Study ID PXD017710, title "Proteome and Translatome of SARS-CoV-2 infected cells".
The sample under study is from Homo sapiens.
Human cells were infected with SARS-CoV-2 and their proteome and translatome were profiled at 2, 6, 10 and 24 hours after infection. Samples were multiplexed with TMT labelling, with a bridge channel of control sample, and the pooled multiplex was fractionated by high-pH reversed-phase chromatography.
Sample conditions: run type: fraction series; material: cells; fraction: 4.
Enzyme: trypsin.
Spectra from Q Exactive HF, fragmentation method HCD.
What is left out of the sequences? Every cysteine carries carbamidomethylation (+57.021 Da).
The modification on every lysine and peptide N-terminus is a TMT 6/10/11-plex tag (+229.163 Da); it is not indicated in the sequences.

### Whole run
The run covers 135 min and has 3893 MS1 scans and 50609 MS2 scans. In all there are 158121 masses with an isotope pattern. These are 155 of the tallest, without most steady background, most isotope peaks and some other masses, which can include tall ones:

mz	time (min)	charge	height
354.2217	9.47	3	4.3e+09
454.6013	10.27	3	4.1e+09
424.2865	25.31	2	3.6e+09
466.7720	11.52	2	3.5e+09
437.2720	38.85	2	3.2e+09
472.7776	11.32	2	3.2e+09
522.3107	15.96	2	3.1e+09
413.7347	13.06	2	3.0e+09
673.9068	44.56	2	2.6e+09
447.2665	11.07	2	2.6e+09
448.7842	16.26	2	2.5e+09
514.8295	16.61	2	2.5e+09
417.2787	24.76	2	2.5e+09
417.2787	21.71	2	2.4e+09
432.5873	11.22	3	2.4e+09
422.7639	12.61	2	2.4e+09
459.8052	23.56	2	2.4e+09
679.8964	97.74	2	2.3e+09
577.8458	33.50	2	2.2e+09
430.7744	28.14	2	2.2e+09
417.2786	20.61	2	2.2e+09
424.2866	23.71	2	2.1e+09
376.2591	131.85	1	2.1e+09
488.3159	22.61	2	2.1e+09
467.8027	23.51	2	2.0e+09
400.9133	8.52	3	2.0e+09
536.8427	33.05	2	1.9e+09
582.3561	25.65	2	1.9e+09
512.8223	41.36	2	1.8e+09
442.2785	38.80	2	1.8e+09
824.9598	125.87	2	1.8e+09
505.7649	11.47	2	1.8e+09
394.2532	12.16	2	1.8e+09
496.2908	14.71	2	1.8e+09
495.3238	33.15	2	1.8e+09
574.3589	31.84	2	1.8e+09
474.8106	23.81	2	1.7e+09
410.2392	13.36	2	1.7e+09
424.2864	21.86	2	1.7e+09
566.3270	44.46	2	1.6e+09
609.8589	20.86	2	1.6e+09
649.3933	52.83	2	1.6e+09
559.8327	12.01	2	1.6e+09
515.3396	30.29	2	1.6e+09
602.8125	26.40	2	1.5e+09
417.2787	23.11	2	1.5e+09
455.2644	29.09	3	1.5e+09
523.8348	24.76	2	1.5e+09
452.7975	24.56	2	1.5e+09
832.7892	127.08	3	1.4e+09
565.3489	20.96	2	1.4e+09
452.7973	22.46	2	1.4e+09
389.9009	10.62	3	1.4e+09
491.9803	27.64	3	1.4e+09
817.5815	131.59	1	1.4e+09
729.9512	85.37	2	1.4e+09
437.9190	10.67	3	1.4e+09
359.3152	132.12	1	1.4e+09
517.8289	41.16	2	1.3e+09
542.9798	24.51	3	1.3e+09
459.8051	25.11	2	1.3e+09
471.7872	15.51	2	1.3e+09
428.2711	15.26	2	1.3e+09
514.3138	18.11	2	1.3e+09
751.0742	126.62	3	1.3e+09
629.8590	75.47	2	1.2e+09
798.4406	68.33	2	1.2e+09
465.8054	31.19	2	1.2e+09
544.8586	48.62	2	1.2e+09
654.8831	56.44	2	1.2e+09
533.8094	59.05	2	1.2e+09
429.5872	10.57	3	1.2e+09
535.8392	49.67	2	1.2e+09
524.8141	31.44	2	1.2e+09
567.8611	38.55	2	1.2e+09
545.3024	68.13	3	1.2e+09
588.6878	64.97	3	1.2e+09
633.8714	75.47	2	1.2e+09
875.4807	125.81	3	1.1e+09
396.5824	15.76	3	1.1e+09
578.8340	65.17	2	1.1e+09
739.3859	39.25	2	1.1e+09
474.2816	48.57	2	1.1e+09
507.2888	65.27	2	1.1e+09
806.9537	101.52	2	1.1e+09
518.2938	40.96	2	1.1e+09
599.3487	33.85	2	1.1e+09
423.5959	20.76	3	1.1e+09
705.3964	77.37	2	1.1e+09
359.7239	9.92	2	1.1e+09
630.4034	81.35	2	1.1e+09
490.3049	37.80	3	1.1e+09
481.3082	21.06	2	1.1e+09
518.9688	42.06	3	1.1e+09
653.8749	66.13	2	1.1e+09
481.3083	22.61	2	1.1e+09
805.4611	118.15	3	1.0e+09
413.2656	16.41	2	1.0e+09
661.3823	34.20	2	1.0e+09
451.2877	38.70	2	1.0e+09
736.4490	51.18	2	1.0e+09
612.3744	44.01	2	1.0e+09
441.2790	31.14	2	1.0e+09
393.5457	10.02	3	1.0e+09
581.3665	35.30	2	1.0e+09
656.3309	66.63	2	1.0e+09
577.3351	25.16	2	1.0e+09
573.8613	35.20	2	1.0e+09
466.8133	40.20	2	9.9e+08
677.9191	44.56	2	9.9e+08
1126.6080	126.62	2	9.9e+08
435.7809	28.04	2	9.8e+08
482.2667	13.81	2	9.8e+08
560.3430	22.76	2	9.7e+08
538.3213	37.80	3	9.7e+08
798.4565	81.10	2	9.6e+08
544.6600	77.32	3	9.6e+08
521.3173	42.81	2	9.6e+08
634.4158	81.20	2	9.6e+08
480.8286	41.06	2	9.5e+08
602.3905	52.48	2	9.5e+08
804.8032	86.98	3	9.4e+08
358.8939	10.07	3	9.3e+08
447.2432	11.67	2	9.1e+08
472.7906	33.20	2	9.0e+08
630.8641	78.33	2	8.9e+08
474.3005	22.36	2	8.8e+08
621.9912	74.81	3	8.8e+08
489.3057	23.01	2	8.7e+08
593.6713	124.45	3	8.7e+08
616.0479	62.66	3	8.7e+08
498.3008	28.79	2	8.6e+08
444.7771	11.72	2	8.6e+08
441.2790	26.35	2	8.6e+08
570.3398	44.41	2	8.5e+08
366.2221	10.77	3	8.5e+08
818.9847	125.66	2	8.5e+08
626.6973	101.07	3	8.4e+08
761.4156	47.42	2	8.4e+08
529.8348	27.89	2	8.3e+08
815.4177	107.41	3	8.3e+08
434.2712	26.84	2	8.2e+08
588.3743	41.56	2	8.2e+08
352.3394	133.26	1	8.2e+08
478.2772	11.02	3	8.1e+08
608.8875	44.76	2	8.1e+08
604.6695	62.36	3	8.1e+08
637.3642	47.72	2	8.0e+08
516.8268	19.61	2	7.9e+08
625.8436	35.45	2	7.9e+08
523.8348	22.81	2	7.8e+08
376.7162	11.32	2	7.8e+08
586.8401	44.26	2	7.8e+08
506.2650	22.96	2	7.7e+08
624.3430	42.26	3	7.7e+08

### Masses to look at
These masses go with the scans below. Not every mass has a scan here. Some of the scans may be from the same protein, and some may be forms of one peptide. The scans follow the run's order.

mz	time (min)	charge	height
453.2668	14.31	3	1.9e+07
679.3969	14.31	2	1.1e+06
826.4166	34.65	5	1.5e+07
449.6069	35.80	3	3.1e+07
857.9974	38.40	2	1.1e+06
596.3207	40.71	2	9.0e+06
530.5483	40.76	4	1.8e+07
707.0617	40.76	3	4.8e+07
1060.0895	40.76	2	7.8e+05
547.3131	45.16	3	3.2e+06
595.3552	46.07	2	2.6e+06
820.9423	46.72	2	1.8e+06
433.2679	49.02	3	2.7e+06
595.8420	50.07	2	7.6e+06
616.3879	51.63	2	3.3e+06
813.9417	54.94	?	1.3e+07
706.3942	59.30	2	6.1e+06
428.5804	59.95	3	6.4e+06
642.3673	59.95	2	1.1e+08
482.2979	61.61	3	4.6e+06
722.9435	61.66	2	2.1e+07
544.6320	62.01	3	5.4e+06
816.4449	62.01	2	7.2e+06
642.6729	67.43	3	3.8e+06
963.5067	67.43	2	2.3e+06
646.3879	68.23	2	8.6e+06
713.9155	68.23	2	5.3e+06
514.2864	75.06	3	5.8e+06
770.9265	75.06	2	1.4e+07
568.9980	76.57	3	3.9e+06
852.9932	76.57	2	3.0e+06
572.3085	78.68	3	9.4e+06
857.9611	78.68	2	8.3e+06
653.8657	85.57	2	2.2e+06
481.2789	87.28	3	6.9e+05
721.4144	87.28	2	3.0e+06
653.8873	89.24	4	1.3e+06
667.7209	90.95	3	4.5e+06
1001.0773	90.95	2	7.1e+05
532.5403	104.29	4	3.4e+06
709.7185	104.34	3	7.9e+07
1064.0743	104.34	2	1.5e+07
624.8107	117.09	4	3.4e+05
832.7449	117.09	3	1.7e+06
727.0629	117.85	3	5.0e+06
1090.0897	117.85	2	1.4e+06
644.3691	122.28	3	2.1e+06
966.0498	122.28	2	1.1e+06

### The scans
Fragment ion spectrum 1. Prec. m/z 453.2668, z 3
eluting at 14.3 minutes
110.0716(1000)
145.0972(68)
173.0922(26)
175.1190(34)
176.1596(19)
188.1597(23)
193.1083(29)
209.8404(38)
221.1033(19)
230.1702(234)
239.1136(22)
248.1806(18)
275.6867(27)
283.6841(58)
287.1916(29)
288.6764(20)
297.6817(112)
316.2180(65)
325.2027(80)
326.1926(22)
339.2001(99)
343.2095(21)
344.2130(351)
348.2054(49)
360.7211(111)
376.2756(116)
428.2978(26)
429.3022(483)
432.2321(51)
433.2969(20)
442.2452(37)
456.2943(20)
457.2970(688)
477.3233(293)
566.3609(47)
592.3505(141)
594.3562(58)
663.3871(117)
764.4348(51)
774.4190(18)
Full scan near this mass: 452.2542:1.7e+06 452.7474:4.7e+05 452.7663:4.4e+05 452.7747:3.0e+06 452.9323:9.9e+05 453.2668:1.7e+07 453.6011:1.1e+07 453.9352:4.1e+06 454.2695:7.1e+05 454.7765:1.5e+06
Peak annotations: y1 +K at 376.2756, y2 +T at 477.3233, y3 +D at 592.3505, y4 +A at 663.3871, y5 +T at 764.4348, b1 +G at 287.1916, b2 +G at 344.2130, b3 +I at 457.2970, b4 +H at 594.3562, b4²⁺ at 297.6817, b5²⁺ +T at 348.2054, y6-H2O²⁺ at 442.2452, b4-H2O²⁺ at 288.6764, b5-H2O²⁺ at 339.2001, b7-H2O²⁺ at 432.2321, a2 at 316.2180, a3 at 429.3022, a4 at 566.3609, int. TA-CO at 145.0972, int. TA at 173.0922, int. HT-H2O at 221.1033, int. HT at 239.1136, immonium H at 110.0716, intact tag at 230.1702
Call: GGIHTADTK
Probability: 0.99
From: RNA 3'-terminal phosphate cyclase (RTCA, O00442)

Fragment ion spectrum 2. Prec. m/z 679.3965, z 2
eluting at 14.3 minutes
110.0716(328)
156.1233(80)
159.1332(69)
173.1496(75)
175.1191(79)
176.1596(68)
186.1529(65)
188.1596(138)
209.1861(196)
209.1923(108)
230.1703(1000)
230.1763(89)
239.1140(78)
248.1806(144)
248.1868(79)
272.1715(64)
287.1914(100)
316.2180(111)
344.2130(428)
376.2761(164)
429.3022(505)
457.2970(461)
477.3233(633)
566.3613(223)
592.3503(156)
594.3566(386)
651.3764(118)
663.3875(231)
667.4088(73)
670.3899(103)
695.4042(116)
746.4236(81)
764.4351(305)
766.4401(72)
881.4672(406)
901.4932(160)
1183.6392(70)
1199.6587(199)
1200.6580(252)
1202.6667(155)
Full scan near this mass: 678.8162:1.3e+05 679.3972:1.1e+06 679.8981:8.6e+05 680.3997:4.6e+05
Same neutral mass as scan 1, at another charge and at about the same time. Recurring here: that scan's b2, b3, b4, y1, y2, y3, y4 and y5.
Peak annotations: y1 +K at 376.2761, y2 +T at 477.3233, y3 +D at 592.3503, y4 +A at 663.3875, y5 +T at 764.4351, y6 +H at 901.4932, b1 +G at 287.1914, b2 +G at 344.2130, b3 +I at 457.2970, b4 +H at 594.3566, b5 +T at 695.4042, b6 +A at 766.4401, b7 +D at 881.4672, y5-H2O at 746.4236, a2 at 316.2180, a3 at 429.3022, a4 at 566.3613, a5 at 667.4088, precursor-H2O²⁺ at 670.3899, int. HT at 239.1140, immonium H at 110.0716, intact tag at 230.1703
Call: GGIHTADTK
Probability: 0.99
From: RNA 3'-terminal phosphate cyclase (RTCA, O00442)

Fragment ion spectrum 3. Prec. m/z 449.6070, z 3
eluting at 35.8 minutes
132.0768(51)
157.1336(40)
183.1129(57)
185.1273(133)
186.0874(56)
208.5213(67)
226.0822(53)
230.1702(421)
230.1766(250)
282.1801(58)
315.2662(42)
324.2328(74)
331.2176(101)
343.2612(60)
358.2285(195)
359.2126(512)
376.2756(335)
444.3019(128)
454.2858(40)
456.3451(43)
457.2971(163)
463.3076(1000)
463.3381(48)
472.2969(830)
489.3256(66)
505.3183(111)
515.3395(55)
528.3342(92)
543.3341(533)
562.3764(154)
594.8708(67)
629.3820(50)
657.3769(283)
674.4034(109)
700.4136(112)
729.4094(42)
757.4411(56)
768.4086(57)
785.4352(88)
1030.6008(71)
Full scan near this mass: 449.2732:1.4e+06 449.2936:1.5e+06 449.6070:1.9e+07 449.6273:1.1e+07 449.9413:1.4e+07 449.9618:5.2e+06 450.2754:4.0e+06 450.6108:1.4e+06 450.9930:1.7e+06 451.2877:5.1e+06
Peak annotations: y1 +K at 376.2756, y2 +S at 463.3076, y3 +V at 562.3764, b1 +E at 359.2126, b2 +L at 472.2969, b3 +A at 543.3341, b4 +N at 657.3769, b5 +Q at 785.4352, b2-H2O at 454.2858, b5-NH3 at 768.4086, a1 at 331.2176, a2 at 444.3019, a3 at 515.3395, a4 at 629.3820, a5 at 757.4411, int. LA-CO at 157.1336, int. LA at 185.1273, int. AN at 186.0874, intact tag at 230.1702
Call: ELANQVSK
Probability: 0.99
From: Nucleolar RNA helicase 2 (DDX21, Q9NR30)

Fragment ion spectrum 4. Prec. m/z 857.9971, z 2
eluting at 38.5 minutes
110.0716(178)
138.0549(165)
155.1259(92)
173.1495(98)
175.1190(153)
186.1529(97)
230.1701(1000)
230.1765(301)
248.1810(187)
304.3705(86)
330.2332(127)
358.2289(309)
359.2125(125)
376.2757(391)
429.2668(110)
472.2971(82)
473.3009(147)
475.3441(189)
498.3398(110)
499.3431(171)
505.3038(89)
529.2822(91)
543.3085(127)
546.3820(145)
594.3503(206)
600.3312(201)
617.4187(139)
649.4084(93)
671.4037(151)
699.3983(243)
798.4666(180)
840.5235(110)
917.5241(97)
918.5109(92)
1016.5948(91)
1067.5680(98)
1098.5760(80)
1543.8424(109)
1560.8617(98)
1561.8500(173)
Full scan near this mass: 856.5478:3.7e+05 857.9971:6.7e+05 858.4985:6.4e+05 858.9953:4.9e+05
Peak annotations: y1 +K at 376.2757, y2 +V at 475.3441, y3 +A at 546.3820, y4 +A at 617.4187, y7 +GNE at 917.5241, y8 +V at 1016.5948, b1 +Q at 358.2289, b2 +A at 429.2668, b3 +N at 543.3085, b4 +G at 600.3312, b5 +V at 699.3983, b6 +V at 798.4666, b9 +GNE at 1098.5760, a1 at 330.2332, a5 at 671.4037, intact tag at 230.1701
Call: QANGVVGNEAAVK
Probability: 0.99
From: Translocation protein SEC63 homolog (SEC63, Q9UGP8)

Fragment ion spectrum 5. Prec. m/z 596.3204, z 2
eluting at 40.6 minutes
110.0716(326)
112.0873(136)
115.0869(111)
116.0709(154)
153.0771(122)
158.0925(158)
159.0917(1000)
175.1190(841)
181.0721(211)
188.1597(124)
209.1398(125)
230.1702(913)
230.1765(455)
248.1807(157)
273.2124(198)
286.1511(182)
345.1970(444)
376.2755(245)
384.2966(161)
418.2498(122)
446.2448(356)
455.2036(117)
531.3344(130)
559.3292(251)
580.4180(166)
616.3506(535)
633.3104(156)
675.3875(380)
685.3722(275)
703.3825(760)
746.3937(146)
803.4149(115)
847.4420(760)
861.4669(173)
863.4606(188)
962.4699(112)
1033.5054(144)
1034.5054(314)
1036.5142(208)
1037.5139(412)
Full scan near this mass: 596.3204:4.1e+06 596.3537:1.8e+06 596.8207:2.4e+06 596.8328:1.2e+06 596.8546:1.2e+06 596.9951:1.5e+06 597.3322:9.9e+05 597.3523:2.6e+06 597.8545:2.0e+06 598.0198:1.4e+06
Peak annotations: y1 +R at 175.1190, y5 at 633.3104, y6 +L at 746.3937, y7 +T at 847.4420, b1 +D at 345.1970, b2 +T at 446.2448, b3 +L at 559.3292, b4 +G at 616.3506, b5 +S at 703.3825, y1-NH3 at 158.0925, y2-NH3 at 286.1511, b5-H2O at 685.3722, a2 at 418.2498, a3 at 531.3344, a5 at 675.3875, immonium R-NH3 at 112.0873, immonium W at 159.0917, intact tag at 230.1702
Call: DTLGSWQR
Probability: 0.99
From: Bifunctional polynucleotide phosphatase/kinase (PNKP, Q96T60)

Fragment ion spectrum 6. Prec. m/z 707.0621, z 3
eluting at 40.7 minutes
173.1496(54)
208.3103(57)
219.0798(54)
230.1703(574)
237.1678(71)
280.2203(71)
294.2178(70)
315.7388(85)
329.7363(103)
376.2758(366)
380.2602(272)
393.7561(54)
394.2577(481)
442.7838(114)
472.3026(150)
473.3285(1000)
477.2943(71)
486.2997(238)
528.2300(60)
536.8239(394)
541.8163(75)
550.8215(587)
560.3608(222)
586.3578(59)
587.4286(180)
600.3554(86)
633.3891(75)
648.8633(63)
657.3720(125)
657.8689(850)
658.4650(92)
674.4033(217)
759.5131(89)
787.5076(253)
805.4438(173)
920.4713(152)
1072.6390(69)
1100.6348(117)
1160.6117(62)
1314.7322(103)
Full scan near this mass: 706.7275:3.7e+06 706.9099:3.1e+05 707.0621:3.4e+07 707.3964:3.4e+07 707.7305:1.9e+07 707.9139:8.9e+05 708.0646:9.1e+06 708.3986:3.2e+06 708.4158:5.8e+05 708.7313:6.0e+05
Peak annotations: y1 +K at 376.2758, y2 +P at 473.3285, y2²⁺ at 237.1678, y3 +S at 560.3608, y4 +N at 674.4033, y5 +M at 805.4438, y6 +D at 920.4713, b1 +K at 587.4286, b1²⁺ at 294.2178, b2 +A at 658.4650, b2²⁺ at 329.7363, b3 +E at 787.5076, b3²⁺ at 394.2577, b4²⁺ +P at 442.7838, b5²⁺ +S at 486.2997, b6 +E at 1100.6348, b6²⁺ at 550.8215, b7²⁺ +V at 600.3554, b8 +D at 1314.7322, b8²⁺ at 657.8689, y4-NH3 at 657.3720, b5-H2O²⁺ at 477.2943, b6-H2O²⁺ at 541.8163, b8-H2O²⁺ at 648.8633, a3 at 759.5131, a6 at 1072.6390, int. PSEVD at 528.2300, intact tag at 230.1703
Call: KAEPSEVDMNSPK
Probability: 0.99
From: Nucleolar RNA helicase 2 (DDX21, Q9NR30)

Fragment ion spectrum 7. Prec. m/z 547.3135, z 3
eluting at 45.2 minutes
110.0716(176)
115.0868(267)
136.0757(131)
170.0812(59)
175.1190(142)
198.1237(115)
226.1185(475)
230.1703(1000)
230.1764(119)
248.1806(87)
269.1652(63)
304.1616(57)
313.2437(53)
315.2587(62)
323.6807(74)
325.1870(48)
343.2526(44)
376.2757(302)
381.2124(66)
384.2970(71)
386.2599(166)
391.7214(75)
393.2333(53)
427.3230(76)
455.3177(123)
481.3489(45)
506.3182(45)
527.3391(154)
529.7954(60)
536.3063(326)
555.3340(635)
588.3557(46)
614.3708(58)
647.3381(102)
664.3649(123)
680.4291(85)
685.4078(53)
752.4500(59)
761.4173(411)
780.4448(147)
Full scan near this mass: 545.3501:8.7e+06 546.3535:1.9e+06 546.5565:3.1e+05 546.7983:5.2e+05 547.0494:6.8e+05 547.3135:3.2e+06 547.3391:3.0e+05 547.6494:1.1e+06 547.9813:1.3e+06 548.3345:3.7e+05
Peak annotations: no assignments
Call: unassigned

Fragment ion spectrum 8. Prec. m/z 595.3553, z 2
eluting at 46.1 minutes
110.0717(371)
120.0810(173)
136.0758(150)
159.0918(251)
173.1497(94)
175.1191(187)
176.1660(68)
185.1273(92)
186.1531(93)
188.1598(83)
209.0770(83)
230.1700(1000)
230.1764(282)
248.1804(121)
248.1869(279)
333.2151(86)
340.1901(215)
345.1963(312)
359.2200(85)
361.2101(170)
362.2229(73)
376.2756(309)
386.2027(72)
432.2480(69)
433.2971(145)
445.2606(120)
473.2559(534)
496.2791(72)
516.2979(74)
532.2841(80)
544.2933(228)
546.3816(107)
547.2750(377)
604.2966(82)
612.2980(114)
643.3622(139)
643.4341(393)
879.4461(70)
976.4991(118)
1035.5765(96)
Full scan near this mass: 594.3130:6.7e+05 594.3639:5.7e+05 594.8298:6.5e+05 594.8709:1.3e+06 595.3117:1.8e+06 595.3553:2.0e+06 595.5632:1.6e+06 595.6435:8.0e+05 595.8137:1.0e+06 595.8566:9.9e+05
Peak annotations: y1 +K at 376.2756, y4 +GPL at 643.4341, b1 +M at 361.2101, b2 +A at 432.2480, b3 +D at 547.2750, b4 +G at 604.2966, a1 at 333.2151, intact tag at 230.1700
Call: MADGPLK
Probability: 0.99
From: Leucine zipper protein 1 (LUZP1, Q86V48)

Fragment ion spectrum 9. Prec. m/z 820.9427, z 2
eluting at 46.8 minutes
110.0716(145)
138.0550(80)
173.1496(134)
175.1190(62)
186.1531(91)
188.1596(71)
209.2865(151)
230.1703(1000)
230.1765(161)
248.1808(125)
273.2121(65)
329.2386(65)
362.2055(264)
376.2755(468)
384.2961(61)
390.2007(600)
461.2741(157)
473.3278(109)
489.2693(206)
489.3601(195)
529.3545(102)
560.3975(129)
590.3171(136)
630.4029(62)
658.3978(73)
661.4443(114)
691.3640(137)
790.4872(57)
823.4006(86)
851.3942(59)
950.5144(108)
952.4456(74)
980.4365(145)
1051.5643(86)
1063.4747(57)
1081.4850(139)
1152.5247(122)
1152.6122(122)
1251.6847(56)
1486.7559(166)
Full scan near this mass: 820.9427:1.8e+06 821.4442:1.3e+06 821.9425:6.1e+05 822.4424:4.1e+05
Peak annotations: y1 +K at 376.2755, y2 +L at 489.3601, y3 +A at 560.3975, y4 +T at 661.4443, y5 +E at 790.4872, y6 +C at 950.5144, y7 +T at 1051.5643, y8 +T at 1152.6122, y9 +V at 1251.6847, b1 +C at 390.2007, b2 +V at 489.2693, b3 +T at 590.3171, b4 +T at 691.3640, b5 +C at 851.3942, b6 +E at 980.4365, b7 +T at 1081.4850, b8 +A at 1152.5247, b7-H2O at 1063.4747, a1 at 362.2055, a2 at 461.2741, a5 at 823.4006, a6 at 952.4456, intact tag at 230.1703
Call: CVTTCETALK
Probability: 0.99
From: Bifunctional polynucleotide phosphatase/kinase (PNKP, Q96T60)

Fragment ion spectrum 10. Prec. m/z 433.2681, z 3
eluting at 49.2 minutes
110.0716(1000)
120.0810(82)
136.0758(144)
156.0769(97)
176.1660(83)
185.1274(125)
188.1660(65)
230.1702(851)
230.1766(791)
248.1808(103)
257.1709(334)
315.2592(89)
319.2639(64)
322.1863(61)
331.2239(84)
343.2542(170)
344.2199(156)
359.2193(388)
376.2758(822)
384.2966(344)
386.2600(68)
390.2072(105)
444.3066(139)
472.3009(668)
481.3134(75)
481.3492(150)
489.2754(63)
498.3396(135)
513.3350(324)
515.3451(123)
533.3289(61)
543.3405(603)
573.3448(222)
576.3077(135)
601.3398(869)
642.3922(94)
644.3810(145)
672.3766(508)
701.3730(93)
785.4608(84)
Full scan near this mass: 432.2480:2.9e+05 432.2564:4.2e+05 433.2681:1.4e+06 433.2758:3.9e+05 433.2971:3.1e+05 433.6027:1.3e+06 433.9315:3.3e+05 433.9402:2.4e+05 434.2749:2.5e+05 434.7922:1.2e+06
Peak annotations: y1 +K at 376.2758, y2 +H at 513.3350, y2²⁺ at 257.1709, b1 +L at 343.2542, b2 +E at 472.3009, b3 +E at 601.3398, b4 +A at 672.3766, b5 +L at 785.4608, a1 at 315.2592, a2 at 444.3066, a3 at 573.3448, a4 at 644.3810, int. AL at 185.1274, int. ALH at 322.1863, immonium H at 110.0716, intact tag at 230.1702
Call: LEEALHK
Probability: 0.99
From: Isoform 2 of Sorting nexin-18 (SNX18, Q96RF0-2)

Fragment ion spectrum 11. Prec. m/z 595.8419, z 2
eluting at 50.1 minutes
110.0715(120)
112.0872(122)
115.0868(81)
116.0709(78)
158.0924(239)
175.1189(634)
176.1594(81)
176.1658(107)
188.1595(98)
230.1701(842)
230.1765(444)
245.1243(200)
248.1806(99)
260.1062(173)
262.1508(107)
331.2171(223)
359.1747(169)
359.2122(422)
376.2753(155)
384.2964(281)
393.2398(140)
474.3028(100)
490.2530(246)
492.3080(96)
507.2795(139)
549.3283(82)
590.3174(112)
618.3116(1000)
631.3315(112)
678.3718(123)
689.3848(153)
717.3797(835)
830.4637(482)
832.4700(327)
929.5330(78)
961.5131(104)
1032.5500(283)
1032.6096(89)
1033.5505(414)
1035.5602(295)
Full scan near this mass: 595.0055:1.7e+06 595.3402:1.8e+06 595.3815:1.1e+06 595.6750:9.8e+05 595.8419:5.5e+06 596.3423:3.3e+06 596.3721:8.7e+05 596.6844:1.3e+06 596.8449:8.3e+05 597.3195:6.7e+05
Peak annotations: y1 +R at 175.1189, y2 +S at 262.1508, y4 +LV at 474.3028, y7 +MQV at 832.4700, b1 +E at 359.2122, b2 +M at 490.2530, b3 +Q at 618.3116, b4 +V at 717.3797, b5 +L at 830.4637, b6 +V at 929.5330, y1-NH3 at 158.0924, y2-NH3 at 245.1243, a1 at 331.2171, a3 at 590.3174, a4 at 689.3848, int. MQ at 260.1062, int. MQV at 359.1747, immonium R-NH3 at 112.0872, intact tag at 230.1701
Call: EMQVLVSR
Probability: 0.99
From: Bcl-2-like protein 1 (BCL2L1, Q07817)

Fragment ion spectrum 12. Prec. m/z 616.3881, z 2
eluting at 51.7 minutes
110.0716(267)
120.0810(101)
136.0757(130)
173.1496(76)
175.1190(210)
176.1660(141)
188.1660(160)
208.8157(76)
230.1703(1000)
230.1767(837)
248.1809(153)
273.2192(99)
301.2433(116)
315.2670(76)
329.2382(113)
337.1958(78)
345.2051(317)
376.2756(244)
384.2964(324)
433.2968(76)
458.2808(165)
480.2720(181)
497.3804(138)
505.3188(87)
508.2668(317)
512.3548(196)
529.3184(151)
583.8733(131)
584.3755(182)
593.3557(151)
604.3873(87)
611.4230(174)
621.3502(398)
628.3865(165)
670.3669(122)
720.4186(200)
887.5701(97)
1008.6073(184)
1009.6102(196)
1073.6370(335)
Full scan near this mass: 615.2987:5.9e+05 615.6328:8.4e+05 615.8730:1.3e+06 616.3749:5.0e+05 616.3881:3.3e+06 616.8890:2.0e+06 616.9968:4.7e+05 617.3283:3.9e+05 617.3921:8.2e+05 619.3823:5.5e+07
Peak annotations: y1 +K at 376.2756, y2 +E at 505.3188, y3 +V at 604.3873, b1 +V at 329.2382, b2 +E at 458.2808, b3 +A at 529.3184, b4 +V at 628.3865, a1 at 301.2433, intact tag at 230.1703
Call: VEAVVEK
Probability: 0.90
From: Bifunctional polynucleotide phosphatase/kinase (PNKP, Q96T60)

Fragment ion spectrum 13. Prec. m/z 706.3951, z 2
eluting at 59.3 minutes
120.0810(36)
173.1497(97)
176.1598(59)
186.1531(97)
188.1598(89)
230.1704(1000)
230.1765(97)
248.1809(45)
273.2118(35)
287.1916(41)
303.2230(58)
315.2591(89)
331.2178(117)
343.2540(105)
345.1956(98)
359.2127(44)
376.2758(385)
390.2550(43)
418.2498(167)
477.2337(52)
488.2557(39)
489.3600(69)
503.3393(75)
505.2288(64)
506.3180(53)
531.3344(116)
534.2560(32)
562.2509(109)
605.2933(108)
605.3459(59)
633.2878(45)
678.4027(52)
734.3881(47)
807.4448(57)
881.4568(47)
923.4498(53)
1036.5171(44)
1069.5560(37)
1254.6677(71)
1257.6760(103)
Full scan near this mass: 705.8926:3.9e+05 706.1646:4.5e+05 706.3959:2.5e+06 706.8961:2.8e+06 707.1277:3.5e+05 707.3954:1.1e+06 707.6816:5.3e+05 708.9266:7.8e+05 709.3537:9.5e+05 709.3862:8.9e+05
Peak annotations: y1 +K at 376.2758, y3 +ND at 605.3459, y4 +E at 734.3881, y5 +F at 881.4568, b1 +T at 331.2178, b2 +S at 418.2498, b3 +L at 531.3344, b4 +F at 678.4027, b5 +E at 807.4448, b7 +ND at 1036.5171, a1 at 303.2230, a2 at 390.2550, a3 at 503.3393, int. SLFE at 477.2337, immonium F at 120.0810, intact tag at 230.1704
Call: TSLFENDK
Probability: 0.99
From: Leucine zipper protein 1 (LUZP1, Q86V48)

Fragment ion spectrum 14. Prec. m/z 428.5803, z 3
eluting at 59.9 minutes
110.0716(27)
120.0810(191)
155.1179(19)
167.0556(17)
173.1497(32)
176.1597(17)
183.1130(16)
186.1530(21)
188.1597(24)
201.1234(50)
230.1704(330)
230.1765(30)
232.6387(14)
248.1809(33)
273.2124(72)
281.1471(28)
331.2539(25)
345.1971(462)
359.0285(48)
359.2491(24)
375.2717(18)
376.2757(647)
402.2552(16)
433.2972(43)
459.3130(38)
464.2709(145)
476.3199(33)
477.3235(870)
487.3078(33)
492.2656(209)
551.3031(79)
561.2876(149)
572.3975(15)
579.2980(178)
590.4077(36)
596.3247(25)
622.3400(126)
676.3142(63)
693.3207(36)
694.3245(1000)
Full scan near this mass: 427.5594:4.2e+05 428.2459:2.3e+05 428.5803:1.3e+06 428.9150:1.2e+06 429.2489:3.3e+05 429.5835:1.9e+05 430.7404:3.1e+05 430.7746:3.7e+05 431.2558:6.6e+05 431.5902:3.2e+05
Peak annotations: y1 +K at 376.2757, y2 +T at 477.3235, y3 +I at 590.4077, b1 +D at 345.1971, b2 +F at 492.2656, b3 +S at 579.2980, b4 +D at 694.3245, y1-NH3 at 359.2491, y2-H2O at 459.3130, y3-H2O at 572.3975, b3-H2O at 561.2876, b4-H2O at 676.3142, a2 at 464.2709, a3 at 551.3031, immonium F at 120.0810, intact tag at 230.1704
Call: DFSDITK
Probability: 0.99
From: Nucleolar RNA helicase 2 (DDX21, Q9NR30)

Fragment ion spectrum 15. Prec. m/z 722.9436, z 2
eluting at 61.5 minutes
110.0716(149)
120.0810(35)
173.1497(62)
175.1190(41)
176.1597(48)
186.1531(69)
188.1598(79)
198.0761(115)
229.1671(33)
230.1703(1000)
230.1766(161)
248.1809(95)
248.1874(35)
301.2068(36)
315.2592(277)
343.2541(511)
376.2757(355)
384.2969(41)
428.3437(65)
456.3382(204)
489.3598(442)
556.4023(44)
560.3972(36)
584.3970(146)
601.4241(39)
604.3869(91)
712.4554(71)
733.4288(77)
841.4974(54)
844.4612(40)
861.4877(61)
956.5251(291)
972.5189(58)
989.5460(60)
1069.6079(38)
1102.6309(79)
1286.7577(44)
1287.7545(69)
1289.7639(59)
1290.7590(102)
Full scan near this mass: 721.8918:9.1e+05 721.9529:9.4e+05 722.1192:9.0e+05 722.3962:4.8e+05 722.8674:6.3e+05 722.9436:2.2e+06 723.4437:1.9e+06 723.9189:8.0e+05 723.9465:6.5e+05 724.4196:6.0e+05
Peak annotations: y1 +K at 376.2757, y2 +I at 489.3598, y3 +D at 604.3869, y4 +E at 733.4288, y5 +Q at 861.4877, y6 +Q at 989.5460, y7 +I at 1102.6309, b1 +L at 343.2541, b2 +I at 456.3382, b3 +Q at 584.3970, b4 +Q at 712.4554, b5 +E at 841.4974, b6 +D at 956.5251, b7 +I at 1069.6079, y5-NH3 at 844.4612, y6-NH3 at 972.5189, a1 at 315.2592, a2 at 428.3437, a3 at 556.4023, intact tag at 230.1703
Call: LIQQEDIK
Probability: 0.99
From: L-2-hydroxyglutarate dehydrogenase, mitochondrial (L2HGDH, Q9H9P8)

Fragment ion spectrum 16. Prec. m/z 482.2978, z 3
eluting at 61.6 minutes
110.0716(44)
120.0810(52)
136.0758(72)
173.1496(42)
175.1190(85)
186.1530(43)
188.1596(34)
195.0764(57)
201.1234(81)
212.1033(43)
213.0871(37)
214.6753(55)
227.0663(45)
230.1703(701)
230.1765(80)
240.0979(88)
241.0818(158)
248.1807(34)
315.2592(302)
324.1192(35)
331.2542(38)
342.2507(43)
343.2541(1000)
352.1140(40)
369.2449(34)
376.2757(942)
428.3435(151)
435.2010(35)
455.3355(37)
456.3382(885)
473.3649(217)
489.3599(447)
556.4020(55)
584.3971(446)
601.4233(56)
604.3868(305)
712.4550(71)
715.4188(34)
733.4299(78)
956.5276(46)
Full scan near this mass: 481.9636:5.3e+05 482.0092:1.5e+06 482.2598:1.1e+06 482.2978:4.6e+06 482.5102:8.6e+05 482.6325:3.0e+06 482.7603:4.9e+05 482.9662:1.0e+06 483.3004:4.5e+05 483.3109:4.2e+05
Same neutral mass as scan 15, in a different charge state and at about the same time. The peaks in common include scan 15's b2, b3, b4, b6, y1, y2, y3 and y4.
Peak annotations: y1 +K at 376.2757, y2 +I at 489.3599, y3 +D at 604.3868, y4 +E at 733.4299, b1 +L at 343.2541, b2 +I at 456.3382, b3 +Q at 584.3971, b4 +Q at 712.4550, b6 +ED at 956.5276, y4-H2O at 715.4188, a1 at 315.2592, a2 at 428.3435, a3 at 556.4020, intact tag at 230.1703
Call: LIQQEDIK
Probability: 0.99
From: L-2-hydroxyglutarate dehydrogenase, mitochondrial (L2HGDH, Q9H9P8)

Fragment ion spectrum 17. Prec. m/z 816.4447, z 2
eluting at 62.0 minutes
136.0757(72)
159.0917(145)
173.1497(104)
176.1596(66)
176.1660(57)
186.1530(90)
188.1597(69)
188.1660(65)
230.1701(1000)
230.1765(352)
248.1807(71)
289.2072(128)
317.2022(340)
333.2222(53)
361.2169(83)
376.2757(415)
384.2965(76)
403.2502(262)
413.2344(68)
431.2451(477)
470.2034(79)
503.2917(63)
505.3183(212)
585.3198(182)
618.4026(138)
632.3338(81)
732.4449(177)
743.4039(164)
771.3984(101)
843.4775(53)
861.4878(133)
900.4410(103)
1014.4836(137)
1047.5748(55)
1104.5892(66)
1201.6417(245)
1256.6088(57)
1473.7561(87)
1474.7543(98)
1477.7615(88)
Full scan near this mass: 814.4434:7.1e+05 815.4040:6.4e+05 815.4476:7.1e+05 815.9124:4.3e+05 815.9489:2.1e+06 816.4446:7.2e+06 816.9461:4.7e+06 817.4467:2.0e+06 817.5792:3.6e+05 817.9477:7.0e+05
Peak annotations: y1 +K at 376.2757, y2 +E at 505.3183, y3 +L at 618.4026, y4 +N at 732.4449, y5 +E at 861.4878, y6 +W at 1047.5748, y7 +G at 1104.5892, y8 +P at 1201.6417, b1 +S at 317.2022, b2 +N at 431.2451, b4 +PG at 585.3198, b5 +W at 771.3984, b6 +E at 900.4410, b7 +N at 1014.4836, b9 +LE at 1256.6088, y5-H2O at 843.4775, b2-H2O at 413.2344, a1 at 289.2072, a2 at 403.2502, a5 at 743.4039, int. PGWE at 470.2034, immonium W at 159.0917, intact tag at 230.1701
Call: SNPGWENLEK
Probability: 0.99
From: Bifunctional polynucleotide phosphatase/kinase (PNKP, Q96T60)

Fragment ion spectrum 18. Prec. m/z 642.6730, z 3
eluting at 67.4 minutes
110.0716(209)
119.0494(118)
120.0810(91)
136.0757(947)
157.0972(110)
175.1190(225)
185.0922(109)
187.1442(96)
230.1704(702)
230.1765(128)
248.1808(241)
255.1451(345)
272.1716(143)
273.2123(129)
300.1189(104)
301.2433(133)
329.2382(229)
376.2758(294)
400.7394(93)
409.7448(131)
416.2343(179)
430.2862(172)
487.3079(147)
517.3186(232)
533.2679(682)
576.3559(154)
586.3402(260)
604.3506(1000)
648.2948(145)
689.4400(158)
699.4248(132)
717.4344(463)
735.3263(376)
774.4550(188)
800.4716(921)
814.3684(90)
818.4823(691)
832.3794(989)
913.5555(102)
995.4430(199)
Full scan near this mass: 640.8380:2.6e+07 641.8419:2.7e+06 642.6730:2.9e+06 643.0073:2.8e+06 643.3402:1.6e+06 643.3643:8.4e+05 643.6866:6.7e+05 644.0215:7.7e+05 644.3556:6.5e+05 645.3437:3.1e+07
Peak annotations: y1 +R at 175.1190, y2 +P at 272.1716, y5 +SSS at 533.2679, y6 +D at 648.2948, y7 +S at 735.3263, y8 +P at 832.3794, y9 +Y at 995.4430, b1 +V at 329.2382, b2 +T at 430.2862, b3 +S at 517.3186, b4 +S at 604.3506, b5 +I at 717.4344, b6 +T at 818.4823, y2-NH3 at 255.1451, y8-H2O at 814.3684, b4-H2O at 586.3402, b5-H2O at 699.4248, b6-H2O at 800.4716, b7-H2O at 913.5555, a1 at 301.2433, a4 at 576.3559, a5 at 689.4400, int. PS-CO at 157.0972, int. PS at 185.0922, int. PSD at 300.1189, immonium Y at 136.0757, intact tag at 230.1704
Call: VTSSITIYPSDSSSPR
Probability: 0.99
From: Leucine zipper protein 1 (LUZP1, Q86V48)

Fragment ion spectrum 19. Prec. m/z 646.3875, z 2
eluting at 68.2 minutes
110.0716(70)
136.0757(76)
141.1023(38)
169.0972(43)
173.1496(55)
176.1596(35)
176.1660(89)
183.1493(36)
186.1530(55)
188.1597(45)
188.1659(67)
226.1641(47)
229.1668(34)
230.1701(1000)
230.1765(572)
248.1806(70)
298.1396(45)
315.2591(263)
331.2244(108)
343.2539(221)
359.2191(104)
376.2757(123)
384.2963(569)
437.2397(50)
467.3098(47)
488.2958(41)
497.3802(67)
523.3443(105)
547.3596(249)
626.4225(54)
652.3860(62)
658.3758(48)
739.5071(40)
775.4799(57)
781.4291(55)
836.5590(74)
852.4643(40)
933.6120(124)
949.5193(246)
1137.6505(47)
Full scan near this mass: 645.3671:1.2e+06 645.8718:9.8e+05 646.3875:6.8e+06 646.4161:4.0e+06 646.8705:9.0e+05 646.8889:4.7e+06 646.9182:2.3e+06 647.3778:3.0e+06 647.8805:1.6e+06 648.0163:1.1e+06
Peak annotations: y1 +K at 376.2757, y2 +F at 523.3443, y3 +E at 652.3860, y4 +E at 781.4291, y5 +A at 852.4643, y6 +P at 949.5193, b1 +L at 343.2539, a1 at 315.2591, int. PAE at 298.1396, intact tag at 230.1701
Call: LPAEEFK
Probability: 0.99
From: Bifunctional polynucleotide phosphatase/kinase (PNKP, Q96T60)

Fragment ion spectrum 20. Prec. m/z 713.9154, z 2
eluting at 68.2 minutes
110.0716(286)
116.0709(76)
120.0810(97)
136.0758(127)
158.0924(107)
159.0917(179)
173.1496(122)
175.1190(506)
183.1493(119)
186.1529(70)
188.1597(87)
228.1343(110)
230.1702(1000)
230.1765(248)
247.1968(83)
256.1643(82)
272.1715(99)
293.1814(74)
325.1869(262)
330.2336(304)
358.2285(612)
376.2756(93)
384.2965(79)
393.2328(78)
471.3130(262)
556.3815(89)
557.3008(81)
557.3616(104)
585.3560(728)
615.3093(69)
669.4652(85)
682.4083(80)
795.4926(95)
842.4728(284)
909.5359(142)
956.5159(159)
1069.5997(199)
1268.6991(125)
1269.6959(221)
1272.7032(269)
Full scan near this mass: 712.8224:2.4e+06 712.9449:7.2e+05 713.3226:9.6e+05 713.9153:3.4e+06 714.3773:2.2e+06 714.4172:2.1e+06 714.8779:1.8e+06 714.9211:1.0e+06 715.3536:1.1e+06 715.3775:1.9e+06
Peak annotations: y1 +R at 175.1190, y7 at 842.4728, y8 +N at 956.5159, y9 +L at 1069.5997, b1 +Q at 358.2285, b2 +L at 471.3130, b3 +N at 585.3560, b4 +P at 682.4083, b5 +I at 795.4926, b6 +N at 909.5359, y1-NH3 at 158.0924, y5-NH3 at 615.3093, a1 at 330.2336, a3 at 557.3616, int. LN at 228.1343, int. LNP at 325.1869, intact tag at 230.1702
Call: QLNPINLTER
Probability: 0.99
From: RNA 3'-terminal phosphate cyclase (RTCA, O00442)

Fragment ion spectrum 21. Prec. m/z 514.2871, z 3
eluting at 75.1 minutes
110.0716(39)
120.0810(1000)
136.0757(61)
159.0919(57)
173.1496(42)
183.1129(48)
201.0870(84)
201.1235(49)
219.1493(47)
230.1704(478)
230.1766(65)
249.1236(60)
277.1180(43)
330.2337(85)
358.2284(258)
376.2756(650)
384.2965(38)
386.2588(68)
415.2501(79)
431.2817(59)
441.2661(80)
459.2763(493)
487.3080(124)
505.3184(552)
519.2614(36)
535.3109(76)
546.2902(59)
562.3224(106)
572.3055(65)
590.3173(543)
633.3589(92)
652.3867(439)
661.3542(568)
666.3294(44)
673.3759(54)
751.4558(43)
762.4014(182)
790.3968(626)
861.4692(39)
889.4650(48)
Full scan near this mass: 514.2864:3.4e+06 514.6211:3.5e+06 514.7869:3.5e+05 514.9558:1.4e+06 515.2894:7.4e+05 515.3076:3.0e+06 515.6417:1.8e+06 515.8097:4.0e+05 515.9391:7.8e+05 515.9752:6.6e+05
Peak annotations: y1 +K at 376.2756, y2 +E at 505.3184, y3 +F at 652.3867, y4 +V at 751.4558, b1 +Q at 358.2284, b2 +T at 459.2763, b3 +M at 590.3173, b4 +A at 661.3542, b5 +E at 790.3968, b6 +V at 889.4650, y2-H2O at 487.3080, b2-H2O at 441.2661, b3-H2O at 572.3055, a1 at 330.2337, a2 at 431.2817, a3 at 562.3224, a4 at 633.3589, a5 at 762.4014, a6 at 861.4692, int. AE at 201.0870, int. FE-CO at 249.1236, int. FE at 277.1180, immonium F at 120.0810, intact tag at 230.1704
Call: QTMAEVFEK
Probability: 0.99
From: Translocation protein SEC63 homolog (SEC63, Q9UGP8)

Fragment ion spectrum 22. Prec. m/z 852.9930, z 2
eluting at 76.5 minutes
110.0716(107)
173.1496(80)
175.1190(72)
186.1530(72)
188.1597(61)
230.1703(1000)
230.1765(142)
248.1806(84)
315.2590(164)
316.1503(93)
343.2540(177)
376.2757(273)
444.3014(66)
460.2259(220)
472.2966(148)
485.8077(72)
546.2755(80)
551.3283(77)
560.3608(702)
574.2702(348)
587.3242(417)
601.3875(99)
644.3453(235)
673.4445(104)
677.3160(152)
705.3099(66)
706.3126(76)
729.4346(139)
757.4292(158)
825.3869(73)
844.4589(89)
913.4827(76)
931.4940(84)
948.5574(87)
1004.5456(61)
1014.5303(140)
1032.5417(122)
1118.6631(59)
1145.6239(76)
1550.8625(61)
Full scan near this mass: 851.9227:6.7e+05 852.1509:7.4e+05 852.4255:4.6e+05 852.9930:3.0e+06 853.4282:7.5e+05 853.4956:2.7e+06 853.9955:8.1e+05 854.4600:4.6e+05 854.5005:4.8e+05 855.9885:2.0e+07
Peak annotations: y1 +K at 376.2757, y3 +PS at 560.3608, y4 +L at 673.4445, y7 +SST at 948.5574, y9 +GI at 1118.6631, b1 +I at 343.2540, b2 +E at 472.2966, b3 +D at 587.3242, b4 +G at 644.3453, b5 +I at 757.4292, b6 +S at 844.4589, b7 +S at 931.4940, b8 +T at 1032.5417, b9 +L at 1145.6239, b7-H2O at 913.4827, b8-H2O at 1014.5303, a1 at 315.2590, a2 at 444.3014, a5 at 729.4346, a8 at 1004.5456, intact tag at 230.1703
Call: IEDGISSTLPSK
Probability: 0.99
From: Leucine zipper protein 1 (LUZP1, Q86V48)

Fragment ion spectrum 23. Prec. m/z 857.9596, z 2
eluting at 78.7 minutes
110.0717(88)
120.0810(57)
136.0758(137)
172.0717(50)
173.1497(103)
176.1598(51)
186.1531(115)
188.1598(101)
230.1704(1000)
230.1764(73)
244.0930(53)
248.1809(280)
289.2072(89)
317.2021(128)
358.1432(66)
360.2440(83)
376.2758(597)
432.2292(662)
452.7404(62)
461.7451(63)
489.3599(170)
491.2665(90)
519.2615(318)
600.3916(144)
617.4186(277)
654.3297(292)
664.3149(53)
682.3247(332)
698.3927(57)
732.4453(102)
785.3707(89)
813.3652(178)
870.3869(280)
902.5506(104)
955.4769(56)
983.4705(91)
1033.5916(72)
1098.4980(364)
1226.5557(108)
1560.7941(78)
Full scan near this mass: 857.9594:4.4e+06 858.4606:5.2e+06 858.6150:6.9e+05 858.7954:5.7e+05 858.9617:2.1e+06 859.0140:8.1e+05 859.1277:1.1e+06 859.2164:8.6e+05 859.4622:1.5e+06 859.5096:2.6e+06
Peak annotations: y1 +K at 376.2758, y2 +I at 489.3599, y3 +Q at 617.4186, y4 +D at 732.4453, y6 +GL at 902.5506, y7 +M at 1033.5916, b1 +S at 317.2021, b2 +D at 432.2292, b3 +S at 519.2615, b4 +Y at 682.3247, b5 +M at 813.3652, b6 +G at 870.3869, b7 +L at 983.4705, b8 +D at 1098.4980, b9 +Q at 1226.5557, y3-NH3 at 600.3916, b4-H2O at 664.3149, a1 at 289.2072, a3 at 491.2665, a4 at 654.3297, a5 at 785.3707, a7 at 955.4769, int. DQ at 244.0930, immonium Y at 136.0758, intact tag at 230.1704
Call: SDSYMGLDQIK
Probability: 0.99
From: Translocation protein SEC63 homolog (SEC63, Q9UGP8)

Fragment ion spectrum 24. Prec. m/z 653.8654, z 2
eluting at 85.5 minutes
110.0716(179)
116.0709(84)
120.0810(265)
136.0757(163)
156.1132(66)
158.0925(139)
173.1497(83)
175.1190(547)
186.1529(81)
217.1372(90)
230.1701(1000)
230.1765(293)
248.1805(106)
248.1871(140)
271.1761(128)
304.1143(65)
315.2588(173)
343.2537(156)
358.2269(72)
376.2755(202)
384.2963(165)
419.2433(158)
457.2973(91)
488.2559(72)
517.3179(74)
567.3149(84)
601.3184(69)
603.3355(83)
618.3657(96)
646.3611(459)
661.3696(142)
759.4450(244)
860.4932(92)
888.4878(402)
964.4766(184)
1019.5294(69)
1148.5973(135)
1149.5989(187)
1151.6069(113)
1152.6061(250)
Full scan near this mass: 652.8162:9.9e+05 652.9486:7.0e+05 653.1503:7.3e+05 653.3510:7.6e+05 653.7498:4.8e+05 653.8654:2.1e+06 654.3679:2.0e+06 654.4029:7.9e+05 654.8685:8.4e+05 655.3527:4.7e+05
Peak annotations: y1 +R at 175.1190, y3 +ML at 419.2433, y5 +LE at 661.3696, y8 +SSE at 964.4766, b1 +I at 343.2537, b3 +SS at 517.3179, b4 +E at 646.3611, b5 +L at 759.4450, b6 +E at 888.4878, b7 +M at 1019.5294, y1-NH3 at 158.0925, y2-NH3 at 271.1761, a1 at 315.2588, a4 at 618.3657, a6 at 860.4932, int. SSE at 304.1143, intact tag at 230.1701
Call: ISSELEMLR
Probability: 0.99
From: Leucine zipper protein 1 (LUZP1, Q86V48)

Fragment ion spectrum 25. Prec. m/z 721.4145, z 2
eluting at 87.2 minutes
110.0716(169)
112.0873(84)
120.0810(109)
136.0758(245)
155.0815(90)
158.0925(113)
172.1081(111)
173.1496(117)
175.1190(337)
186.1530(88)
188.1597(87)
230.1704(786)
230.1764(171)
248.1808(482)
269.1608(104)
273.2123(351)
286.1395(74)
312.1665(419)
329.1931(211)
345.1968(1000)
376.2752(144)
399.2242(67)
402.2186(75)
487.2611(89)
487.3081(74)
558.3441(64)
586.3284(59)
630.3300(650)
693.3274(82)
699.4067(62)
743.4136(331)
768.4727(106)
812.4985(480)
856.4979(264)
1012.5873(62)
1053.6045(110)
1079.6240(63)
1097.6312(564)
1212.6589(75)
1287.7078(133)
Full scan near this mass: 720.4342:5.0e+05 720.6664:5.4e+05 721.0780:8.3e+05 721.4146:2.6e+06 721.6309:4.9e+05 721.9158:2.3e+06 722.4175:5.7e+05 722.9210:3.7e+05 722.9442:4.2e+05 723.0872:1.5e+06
Peak annotations: y1 +R at 175.1190, y3 +PG at 329.1931, y5 +GT at 487.2611, y6 +V at 586.3284, y8 +IL at 812.4985, y11 +GID at 1097.6312, b1 +N[Deamidated] at 345.1968, b2 +G at 402.2186, b4 +ID at 630.3300, b5 +I at 743.4136, b6 +L at 856.4979, b8 +VG at 1012.5873, y1-NH3 at 158.0925, y3-NH3 at 312.1665, y11-H2O at 1079.6240, a3 at 487.3081, int. PG at 155.0815, int. GID at 286.1395, int. GIDI at 399.2242, immonium R-NH3 at 112.0873, intact tag at 230.1704
Call: N[Deamidated]GIDILVGTPGR
Probability: 0.99
From: Nucleolar RNA helicase 2 (DDX21, Q9NR30) (or a close relative)

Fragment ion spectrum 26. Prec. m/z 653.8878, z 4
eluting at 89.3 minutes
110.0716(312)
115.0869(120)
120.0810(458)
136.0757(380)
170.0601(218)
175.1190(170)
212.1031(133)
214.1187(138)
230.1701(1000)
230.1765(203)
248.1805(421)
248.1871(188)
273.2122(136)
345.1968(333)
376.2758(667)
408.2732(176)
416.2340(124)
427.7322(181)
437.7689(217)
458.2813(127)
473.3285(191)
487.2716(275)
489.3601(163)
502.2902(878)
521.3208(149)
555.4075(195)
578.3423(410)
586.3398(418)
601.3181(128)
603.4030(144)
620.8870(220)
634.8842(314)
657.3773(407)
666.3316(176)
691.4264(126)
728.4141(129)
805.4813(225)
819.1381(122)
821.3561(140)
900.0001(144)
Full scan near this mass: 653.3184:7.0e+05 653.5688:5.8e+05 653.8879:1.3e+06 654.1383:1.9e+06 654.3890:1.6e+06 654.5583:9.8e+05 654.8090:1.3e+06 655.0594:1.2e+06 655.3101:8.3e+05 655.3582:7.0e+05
Peak annotations: y1 +K at 376.2758, y2 +L at 489.3601, y3 +N at 603.4030, y5²⁺ +RD at 437.7689, y6²⁺ +E at 502.2902, b1 +D at 345.1968, b2 +I at 458.2813, b3²⁺ +K at 408.2732, b5²⁺ +PE at 521.3208, b6²⁺ +N at 578.3423, b7²⁺ +L at 634.8842, b8²⁺ +L at 691.4264, b10²⁺ +LD at 805.4813, intact tag at 230.1701
Call: DIKPENLLLDERDNLK
Probability: 0.99
From: Serine/threonine-protein kinase Chk1 (CHEK1, O14757)

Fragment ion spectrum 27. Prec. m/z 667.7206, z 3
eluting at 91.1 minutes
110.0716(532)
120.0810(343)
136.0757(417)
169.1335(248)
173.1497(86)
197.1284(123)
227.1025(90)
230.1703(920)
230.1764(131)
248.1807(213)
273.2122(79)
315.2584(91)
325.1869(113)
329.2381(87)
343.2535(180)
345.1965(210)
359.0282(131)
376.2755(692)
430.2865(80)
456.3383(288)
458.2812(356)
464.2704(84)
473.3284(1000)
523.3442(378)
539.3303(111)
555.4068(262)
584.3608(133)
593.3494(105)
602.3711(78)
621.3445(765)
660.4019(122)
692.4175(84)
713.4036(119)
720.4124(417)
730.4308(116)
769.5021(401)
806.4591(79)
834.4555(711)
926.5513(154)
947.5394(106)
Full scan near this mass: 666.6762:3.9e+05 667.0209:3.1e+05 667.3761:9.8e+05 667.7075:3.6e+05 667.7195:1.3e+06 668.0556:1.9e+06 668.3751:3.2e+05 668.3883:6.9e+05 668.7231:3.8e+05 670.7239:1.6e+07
Peak annotations: y1 +K at 376.2755, y2 +P at 473.3284, y3 +E at 602.3711, y4 +Q at 730.4308, y6 +PV at 926.5513, b1 +D at 345.1965, b2 +L at 458.2812, b3 +Y at 621.3445, b4 +V at 720.4124, b5 +N at 834.4555, b6 +I at 947.5394, y3-H2O at 584.3608, y4-NH3 at 713.4036, a2 at 430.2865, a3 at 593.3494, a4 at 692.4175, a5 at 806.4591, int. PV-CO at 169.1335, int. PV at 197.1284, int. EP at 227.1025, int. QPV at 325.1869, immonium Y at 136.0757, intact tag at 230.1703
Call: DLYVNIQPVQEPK
Probability: 0.99
From: RNA 3'-terminal phosphate cyclase (RTCA, O00442)

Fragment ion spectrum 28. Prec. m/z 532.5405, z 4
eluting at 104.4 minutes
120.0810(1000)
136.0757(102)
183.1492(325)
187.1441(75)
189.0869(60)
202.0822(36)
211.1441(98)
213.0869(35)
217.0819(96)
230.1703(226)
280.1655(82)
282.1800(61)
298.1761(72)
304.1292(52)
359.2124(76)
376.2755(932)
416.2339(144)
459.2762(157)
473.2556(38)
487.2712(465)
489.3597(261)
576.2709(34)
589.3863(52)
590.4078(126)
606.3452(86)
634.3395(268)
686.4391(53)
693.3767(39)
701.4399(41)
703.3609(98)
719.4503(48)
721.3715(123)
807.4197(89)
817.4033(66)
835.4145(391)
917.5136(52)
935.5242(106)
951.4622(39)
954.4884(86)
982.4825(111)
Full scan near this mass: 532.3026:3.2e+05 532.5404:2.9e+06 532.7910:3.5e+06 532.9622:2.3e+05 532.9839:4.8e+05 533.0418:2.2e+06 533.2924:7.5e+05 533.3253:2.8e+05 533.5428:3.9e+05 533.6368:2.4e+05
Peak annotations: y1 +K at 376.2755, y2 +I at 489.3597, y3 +T at 590.4078, y4 +E at 719.4503, y6 +SE at 935.5242, b1 +E at 359.2124, b2 +G at 416.2339, b3 +A at 487.2712, b4 +F at 634.3395, b5 +S at 721.3715, b6 +N at 835.4145, b7 +F at 982.4825, y4-H2O at 701.4399, y6-H2O at 917.5136, b5-H2O at 703.3609, b6-H2O at 817.4033, a3 at 459.2762, a4 at 606.3452, a5 at 693.3767, a6 at 807.4197, a7 at 954.4884, int. PI-CO at 183.1492, int. SE-CO at 189.0869, int. SN at 202.0822, int. PI at 211.1441, int. SE at 217.0819, int. PIS-H2O at 280.1655, int. PIS at 298.1761, immonium F at 120.0810, intact tag at 230.1703
Call: EGAFSNFPISEETIK
Probability: 0.99
From: Nucleolar RNA helicase 2 (DDX21, Q9NR30) (or a close relative)

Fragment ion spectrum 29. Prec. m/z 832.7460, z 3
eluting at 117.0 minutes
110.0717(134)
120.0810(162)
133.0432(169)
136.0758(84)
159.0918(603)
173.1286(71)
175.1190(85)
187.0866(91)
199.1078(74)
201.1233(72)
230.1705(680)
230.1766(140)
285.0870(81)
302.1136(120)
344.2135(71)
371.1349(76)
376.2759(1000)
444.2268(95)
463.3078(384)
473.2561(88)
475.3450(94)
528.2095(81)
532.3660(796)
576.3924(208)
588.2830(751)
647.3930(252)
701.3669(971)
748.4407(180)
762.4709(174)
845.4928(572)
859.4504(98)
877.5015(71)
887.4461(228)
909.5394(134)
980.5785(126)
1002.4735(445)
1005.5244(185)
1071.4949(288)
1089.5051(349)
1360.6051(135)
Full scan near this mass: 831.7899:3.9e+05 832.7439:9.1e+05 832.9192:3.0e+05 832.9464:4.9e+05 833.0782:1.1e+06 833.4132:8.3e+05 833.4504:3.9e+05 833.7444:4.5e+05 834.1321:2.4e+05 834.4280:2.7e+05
Peak annotations: y1 +K at 376.2759, y2 +V at 475.3450, y3 +G at 532.3660, y4 +D at 647.3930, y5 +T at 748.4407, y6 +P at 845.4928, y7 +C at 1005.5244, b1 +N at 344.2135, b2 +E at 473.2561, b3 +D at 588.2830, b4 +L at 701.3669, b5 +W at 887.4461, b6 +D at 1002.4735, b7 +S at 1089.5051, b7-H2O at 1071.4949, b10-H2O at 1360.6051, a5 at 859.4504, int. SI-CO at 173.1286, int. PT at 199.1078, int. SI at 201.1233, int. WD at 302.1136, immonium C(cam) at 133.0432, immonium W at 159.0918, intact tag at 230.1705
Call: NEDLWDSMASICPTDGVK
Probability: 0.99
From: Endoplasmic reticulum aminopeptidase 1 (ERAP1, Q9NZ08)

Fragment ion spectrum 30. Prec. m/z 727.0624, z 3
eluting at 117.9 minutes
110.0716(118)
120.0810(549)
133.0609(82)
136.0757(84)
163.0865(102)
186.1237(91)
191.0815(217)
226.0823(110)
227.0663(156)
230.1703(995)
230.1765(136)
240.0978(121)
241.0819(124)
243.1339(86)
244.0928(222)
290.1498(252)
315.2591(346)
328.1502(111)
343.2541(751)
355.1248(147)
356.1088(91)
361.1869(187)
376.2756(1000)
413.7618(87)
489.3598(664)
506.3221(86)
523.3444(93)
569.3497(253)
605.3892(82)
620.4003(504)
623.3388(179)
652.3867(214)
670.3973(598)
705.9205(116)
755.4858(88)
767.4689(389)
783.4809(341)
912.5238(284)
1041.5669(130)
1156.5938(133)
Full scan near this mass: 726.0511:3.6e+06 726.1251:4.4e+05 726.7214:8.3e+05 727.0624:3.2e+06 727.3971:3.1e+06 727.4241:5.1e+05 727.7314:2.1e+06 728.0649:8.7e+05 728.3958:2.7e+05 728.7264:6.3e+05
Peak annotations: y1 +K at 376.2756, y2 +L at 489.3598, y3 +M at 620.4003, y4 +F at 767.4689, b1 +I at 343.2541, b3 +PE at 569.3497, b4 +T at 670.3973, b5 +L at 783.4809, b6 +E at 912.5238, b7 +E at 1041.5669, b8 +D at 1156.5938, b4-H2O at 652.3867, a1 at 315.2591, a5 at 755.4858, int. LE at 243.1339, int. DQ at 244.0928, int. PET at 328.1502, immonium F at 120.0810, intact tag at 230.1703
Call: IPETLEEDQQFMLK
Probability: 0.99
From: Translocation protein SEC63 homolog (SEC63, Q9UGP8)

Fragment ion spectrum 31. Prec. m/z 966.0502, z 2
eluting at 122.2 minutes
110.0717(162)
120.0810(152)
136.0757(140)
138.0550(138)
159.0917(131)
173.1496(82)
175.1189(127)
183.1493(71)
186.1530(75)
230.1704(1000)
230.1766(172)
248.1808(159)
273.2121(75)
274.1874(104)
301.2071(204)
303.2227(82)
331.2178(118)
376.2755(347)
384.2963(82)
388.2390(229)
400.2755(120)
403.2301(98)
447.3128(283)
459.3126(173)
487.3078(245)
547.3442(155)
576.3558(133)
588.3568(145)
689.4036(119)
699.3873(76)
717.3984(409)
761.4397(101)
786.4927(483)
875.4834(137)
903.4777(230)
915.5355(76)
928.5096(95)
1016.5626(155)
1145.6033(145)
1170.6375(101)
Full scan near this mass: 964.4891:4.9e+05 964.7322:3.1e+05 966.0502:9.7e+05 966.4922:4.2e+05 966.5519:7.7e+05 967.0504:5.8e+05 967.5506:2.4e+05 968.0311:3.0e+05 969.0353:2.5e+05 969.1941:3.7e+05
Peak annotations: y1 +K at 376.2755, y2 +A at 447.3128, y3 +E at 576.3558, y5 +PL at 786.4927, y6 +E at 915.5355, b1 +T at 331.2178, b2 +G at 388.2390, b3 +V at 487.3078, b4 +T at 588.3568, b5 +E at 717.3984, b6 +W at 903.4777, b7 +L at 1016.5626, b8 +E at 1145.6033, b5-H2O at 699.3873, a1 at 303.2227, a3 at 459.3126, a5 at 689.4036, a6 at 875.4834, immonium W at 159.0917, intact tag at 230.1704
Call: TGVTEWLEPLEAK
Probability: 0.99
From: Protein zwilch homolog (ZWILCH, Q9H900)

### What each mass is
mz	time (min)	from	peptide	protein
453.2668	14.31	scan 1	GGIHTADTK	RTCA
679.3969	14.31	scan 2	GGIHTADTK	RTCA
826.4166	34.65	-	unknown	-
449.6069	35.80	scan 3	ELANQVSK	DDX21
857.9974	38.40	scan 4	QANGVVGNEAAVK	SEC63
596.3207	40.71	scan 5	DTLGSWQR	PNKP
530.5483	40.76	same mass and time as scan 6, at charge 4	KAEPSEVDMNSPK	DDX21
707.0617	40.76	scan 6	KAEPSEVDMNSPK	DDX21
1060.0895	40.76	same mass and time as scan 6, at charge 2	KAEPSEVDMNSPK	DDX21
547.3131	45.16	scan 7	unknown	-
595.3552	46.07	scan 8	MADGPLK	LUZP1
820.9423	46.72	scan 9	CVTTCETALK	PNKP
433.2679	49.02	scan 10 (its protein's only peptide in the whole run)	LEEALHK	SNX18 (rests on one peptide)
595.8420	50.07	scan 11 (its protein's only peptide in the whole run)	EMQVLVSR	BCL2L1 (rests on one peptide)
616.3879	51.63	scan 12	VEAVVEK	PNKP
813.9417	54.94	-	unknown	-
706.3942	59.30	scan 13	TSLFENDK	LUZP1
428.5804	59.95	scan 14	DFSDITK	DDX21
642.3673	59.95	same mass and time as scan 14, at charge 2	DFSDITK	DDX21
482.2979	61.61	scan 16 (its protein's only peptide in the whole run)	LIQQEDIK	L2HGDH (rests on one peptide)
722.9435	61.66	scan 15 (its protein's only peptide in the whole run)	LIQQEDIK	L2HGDH (rests on one peptide)
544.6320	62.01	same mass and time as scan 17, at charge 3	SNPGWENLEK	PNKP
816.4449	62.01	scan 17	SNPGWENLEK	PNKP
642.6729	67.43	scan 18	VTSSITIYPSDSSSPR	LUZP1
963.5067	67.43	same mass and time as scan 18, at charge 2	VTSSITIYPSDSSSPR	LUZP1
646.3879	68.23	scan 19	LPAEEFK	PNKP
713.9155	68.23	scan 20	QLNPINLTER	RTCA
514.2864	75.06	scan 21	QTMAEVFEK	SEC63
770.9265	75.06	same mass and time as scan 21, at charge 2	QTMAEVFEK	SEC63
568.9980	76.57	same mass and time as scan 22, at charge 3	IEDGISSTLPSK	LUZP1
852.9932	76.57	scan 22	IEDGISSTLPSK	LUZP1
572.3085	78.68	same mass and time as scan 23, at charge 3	SDSYMGLDQIK	SEC63
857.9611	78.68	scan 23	SDSYMGLDQIK	SEC63
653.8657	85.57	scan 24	ISSELEMLR	LUZP1
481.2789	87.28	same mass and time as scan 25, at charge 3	N[Deamidated]GIDILVGTPGR	DDX21 (or a close relative)
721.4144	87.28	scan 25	N[Deamidated]GIDILVGTPGR	DDX21 (or a close relative)
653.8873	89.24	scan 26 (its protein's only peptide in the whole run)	DIKPENLLLDERDNLK	CHEK1 (rests on one peptide)
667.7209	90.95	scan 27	DLYVNIQPVQEPK	RTCA
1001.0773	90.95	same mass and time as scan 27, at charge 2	DLYVNIQPVQEPK	RTCA
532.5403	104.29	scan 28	EGAFSNFPISEETIK	DDX21 (or a close relative)
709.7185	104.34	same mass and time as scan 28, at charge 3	EGAFSNFPISEETIK	DDX21 (or a close relative)
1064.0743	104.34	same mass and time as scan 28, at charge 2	EGAFSNFPISEETIK	DDX21 (or a close relative)
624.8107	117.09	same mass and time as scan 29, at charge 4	NEDLWDSMASICPTDGVK	ERAP1
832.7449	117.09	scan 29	NEDLWDSMASICPTDGVK	ERAP1
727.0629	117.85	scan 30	IPETLEEDQQFMLK	SEC63
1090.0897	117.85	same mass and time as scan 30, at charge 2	IPETLEEDQQFMLK	SEC63
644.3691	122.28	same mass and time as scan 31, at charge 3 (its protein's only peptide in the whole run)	TGVTEWLEPLEAK	ZWILCH (rests on one peptide)
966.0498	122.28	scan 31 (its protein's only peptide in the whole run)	TGVTEWLEPLEAK	ZWILCH (rests on one peptide)

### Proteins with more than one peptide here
- Scans 1, 2, 20 and 27: 3 peptides of RNA 3'-terminal phosphate cyclase (RTCA, O00442). These scans cover residues 86-94, 177-186 and 224-236 of its 366 residues.
- Scans 3, 6, 14, 25 and 28: 5 peptides of Nucleolar RNA helicase 2 (DDX21, Q9NR30). These scans cover residues 61-73, 185-199, 271-285 and 307-318 of its 783 residues. 2 of the peptides could also come from a close relative.
- Scans 4, 21, 23 and 30: 4 peptides of Translocation protein SEC63 homolog (SEC63, Q9UGP8). These scans cover residues 314-327, 477-485, 551-563 and 700-710 of its 760 residues.
- Scans 5, 9, 12, 17 and 19: 5 peptides of Bifunctional polynucleotide phosphatase/kinase (PNKP, Q96T60). These scans cover residues 143-152, 227-233, 236-242 and 397-414 of its 521 residues.
- Scans 8, 13, 18, 22 and 24: 5 peptides of Leucine zipper protein 1 (LUZP1, Q86V48). These scans cover residues 151-159, 242-253, 702-709, 792-807 and 861-867 of its 1076 residues.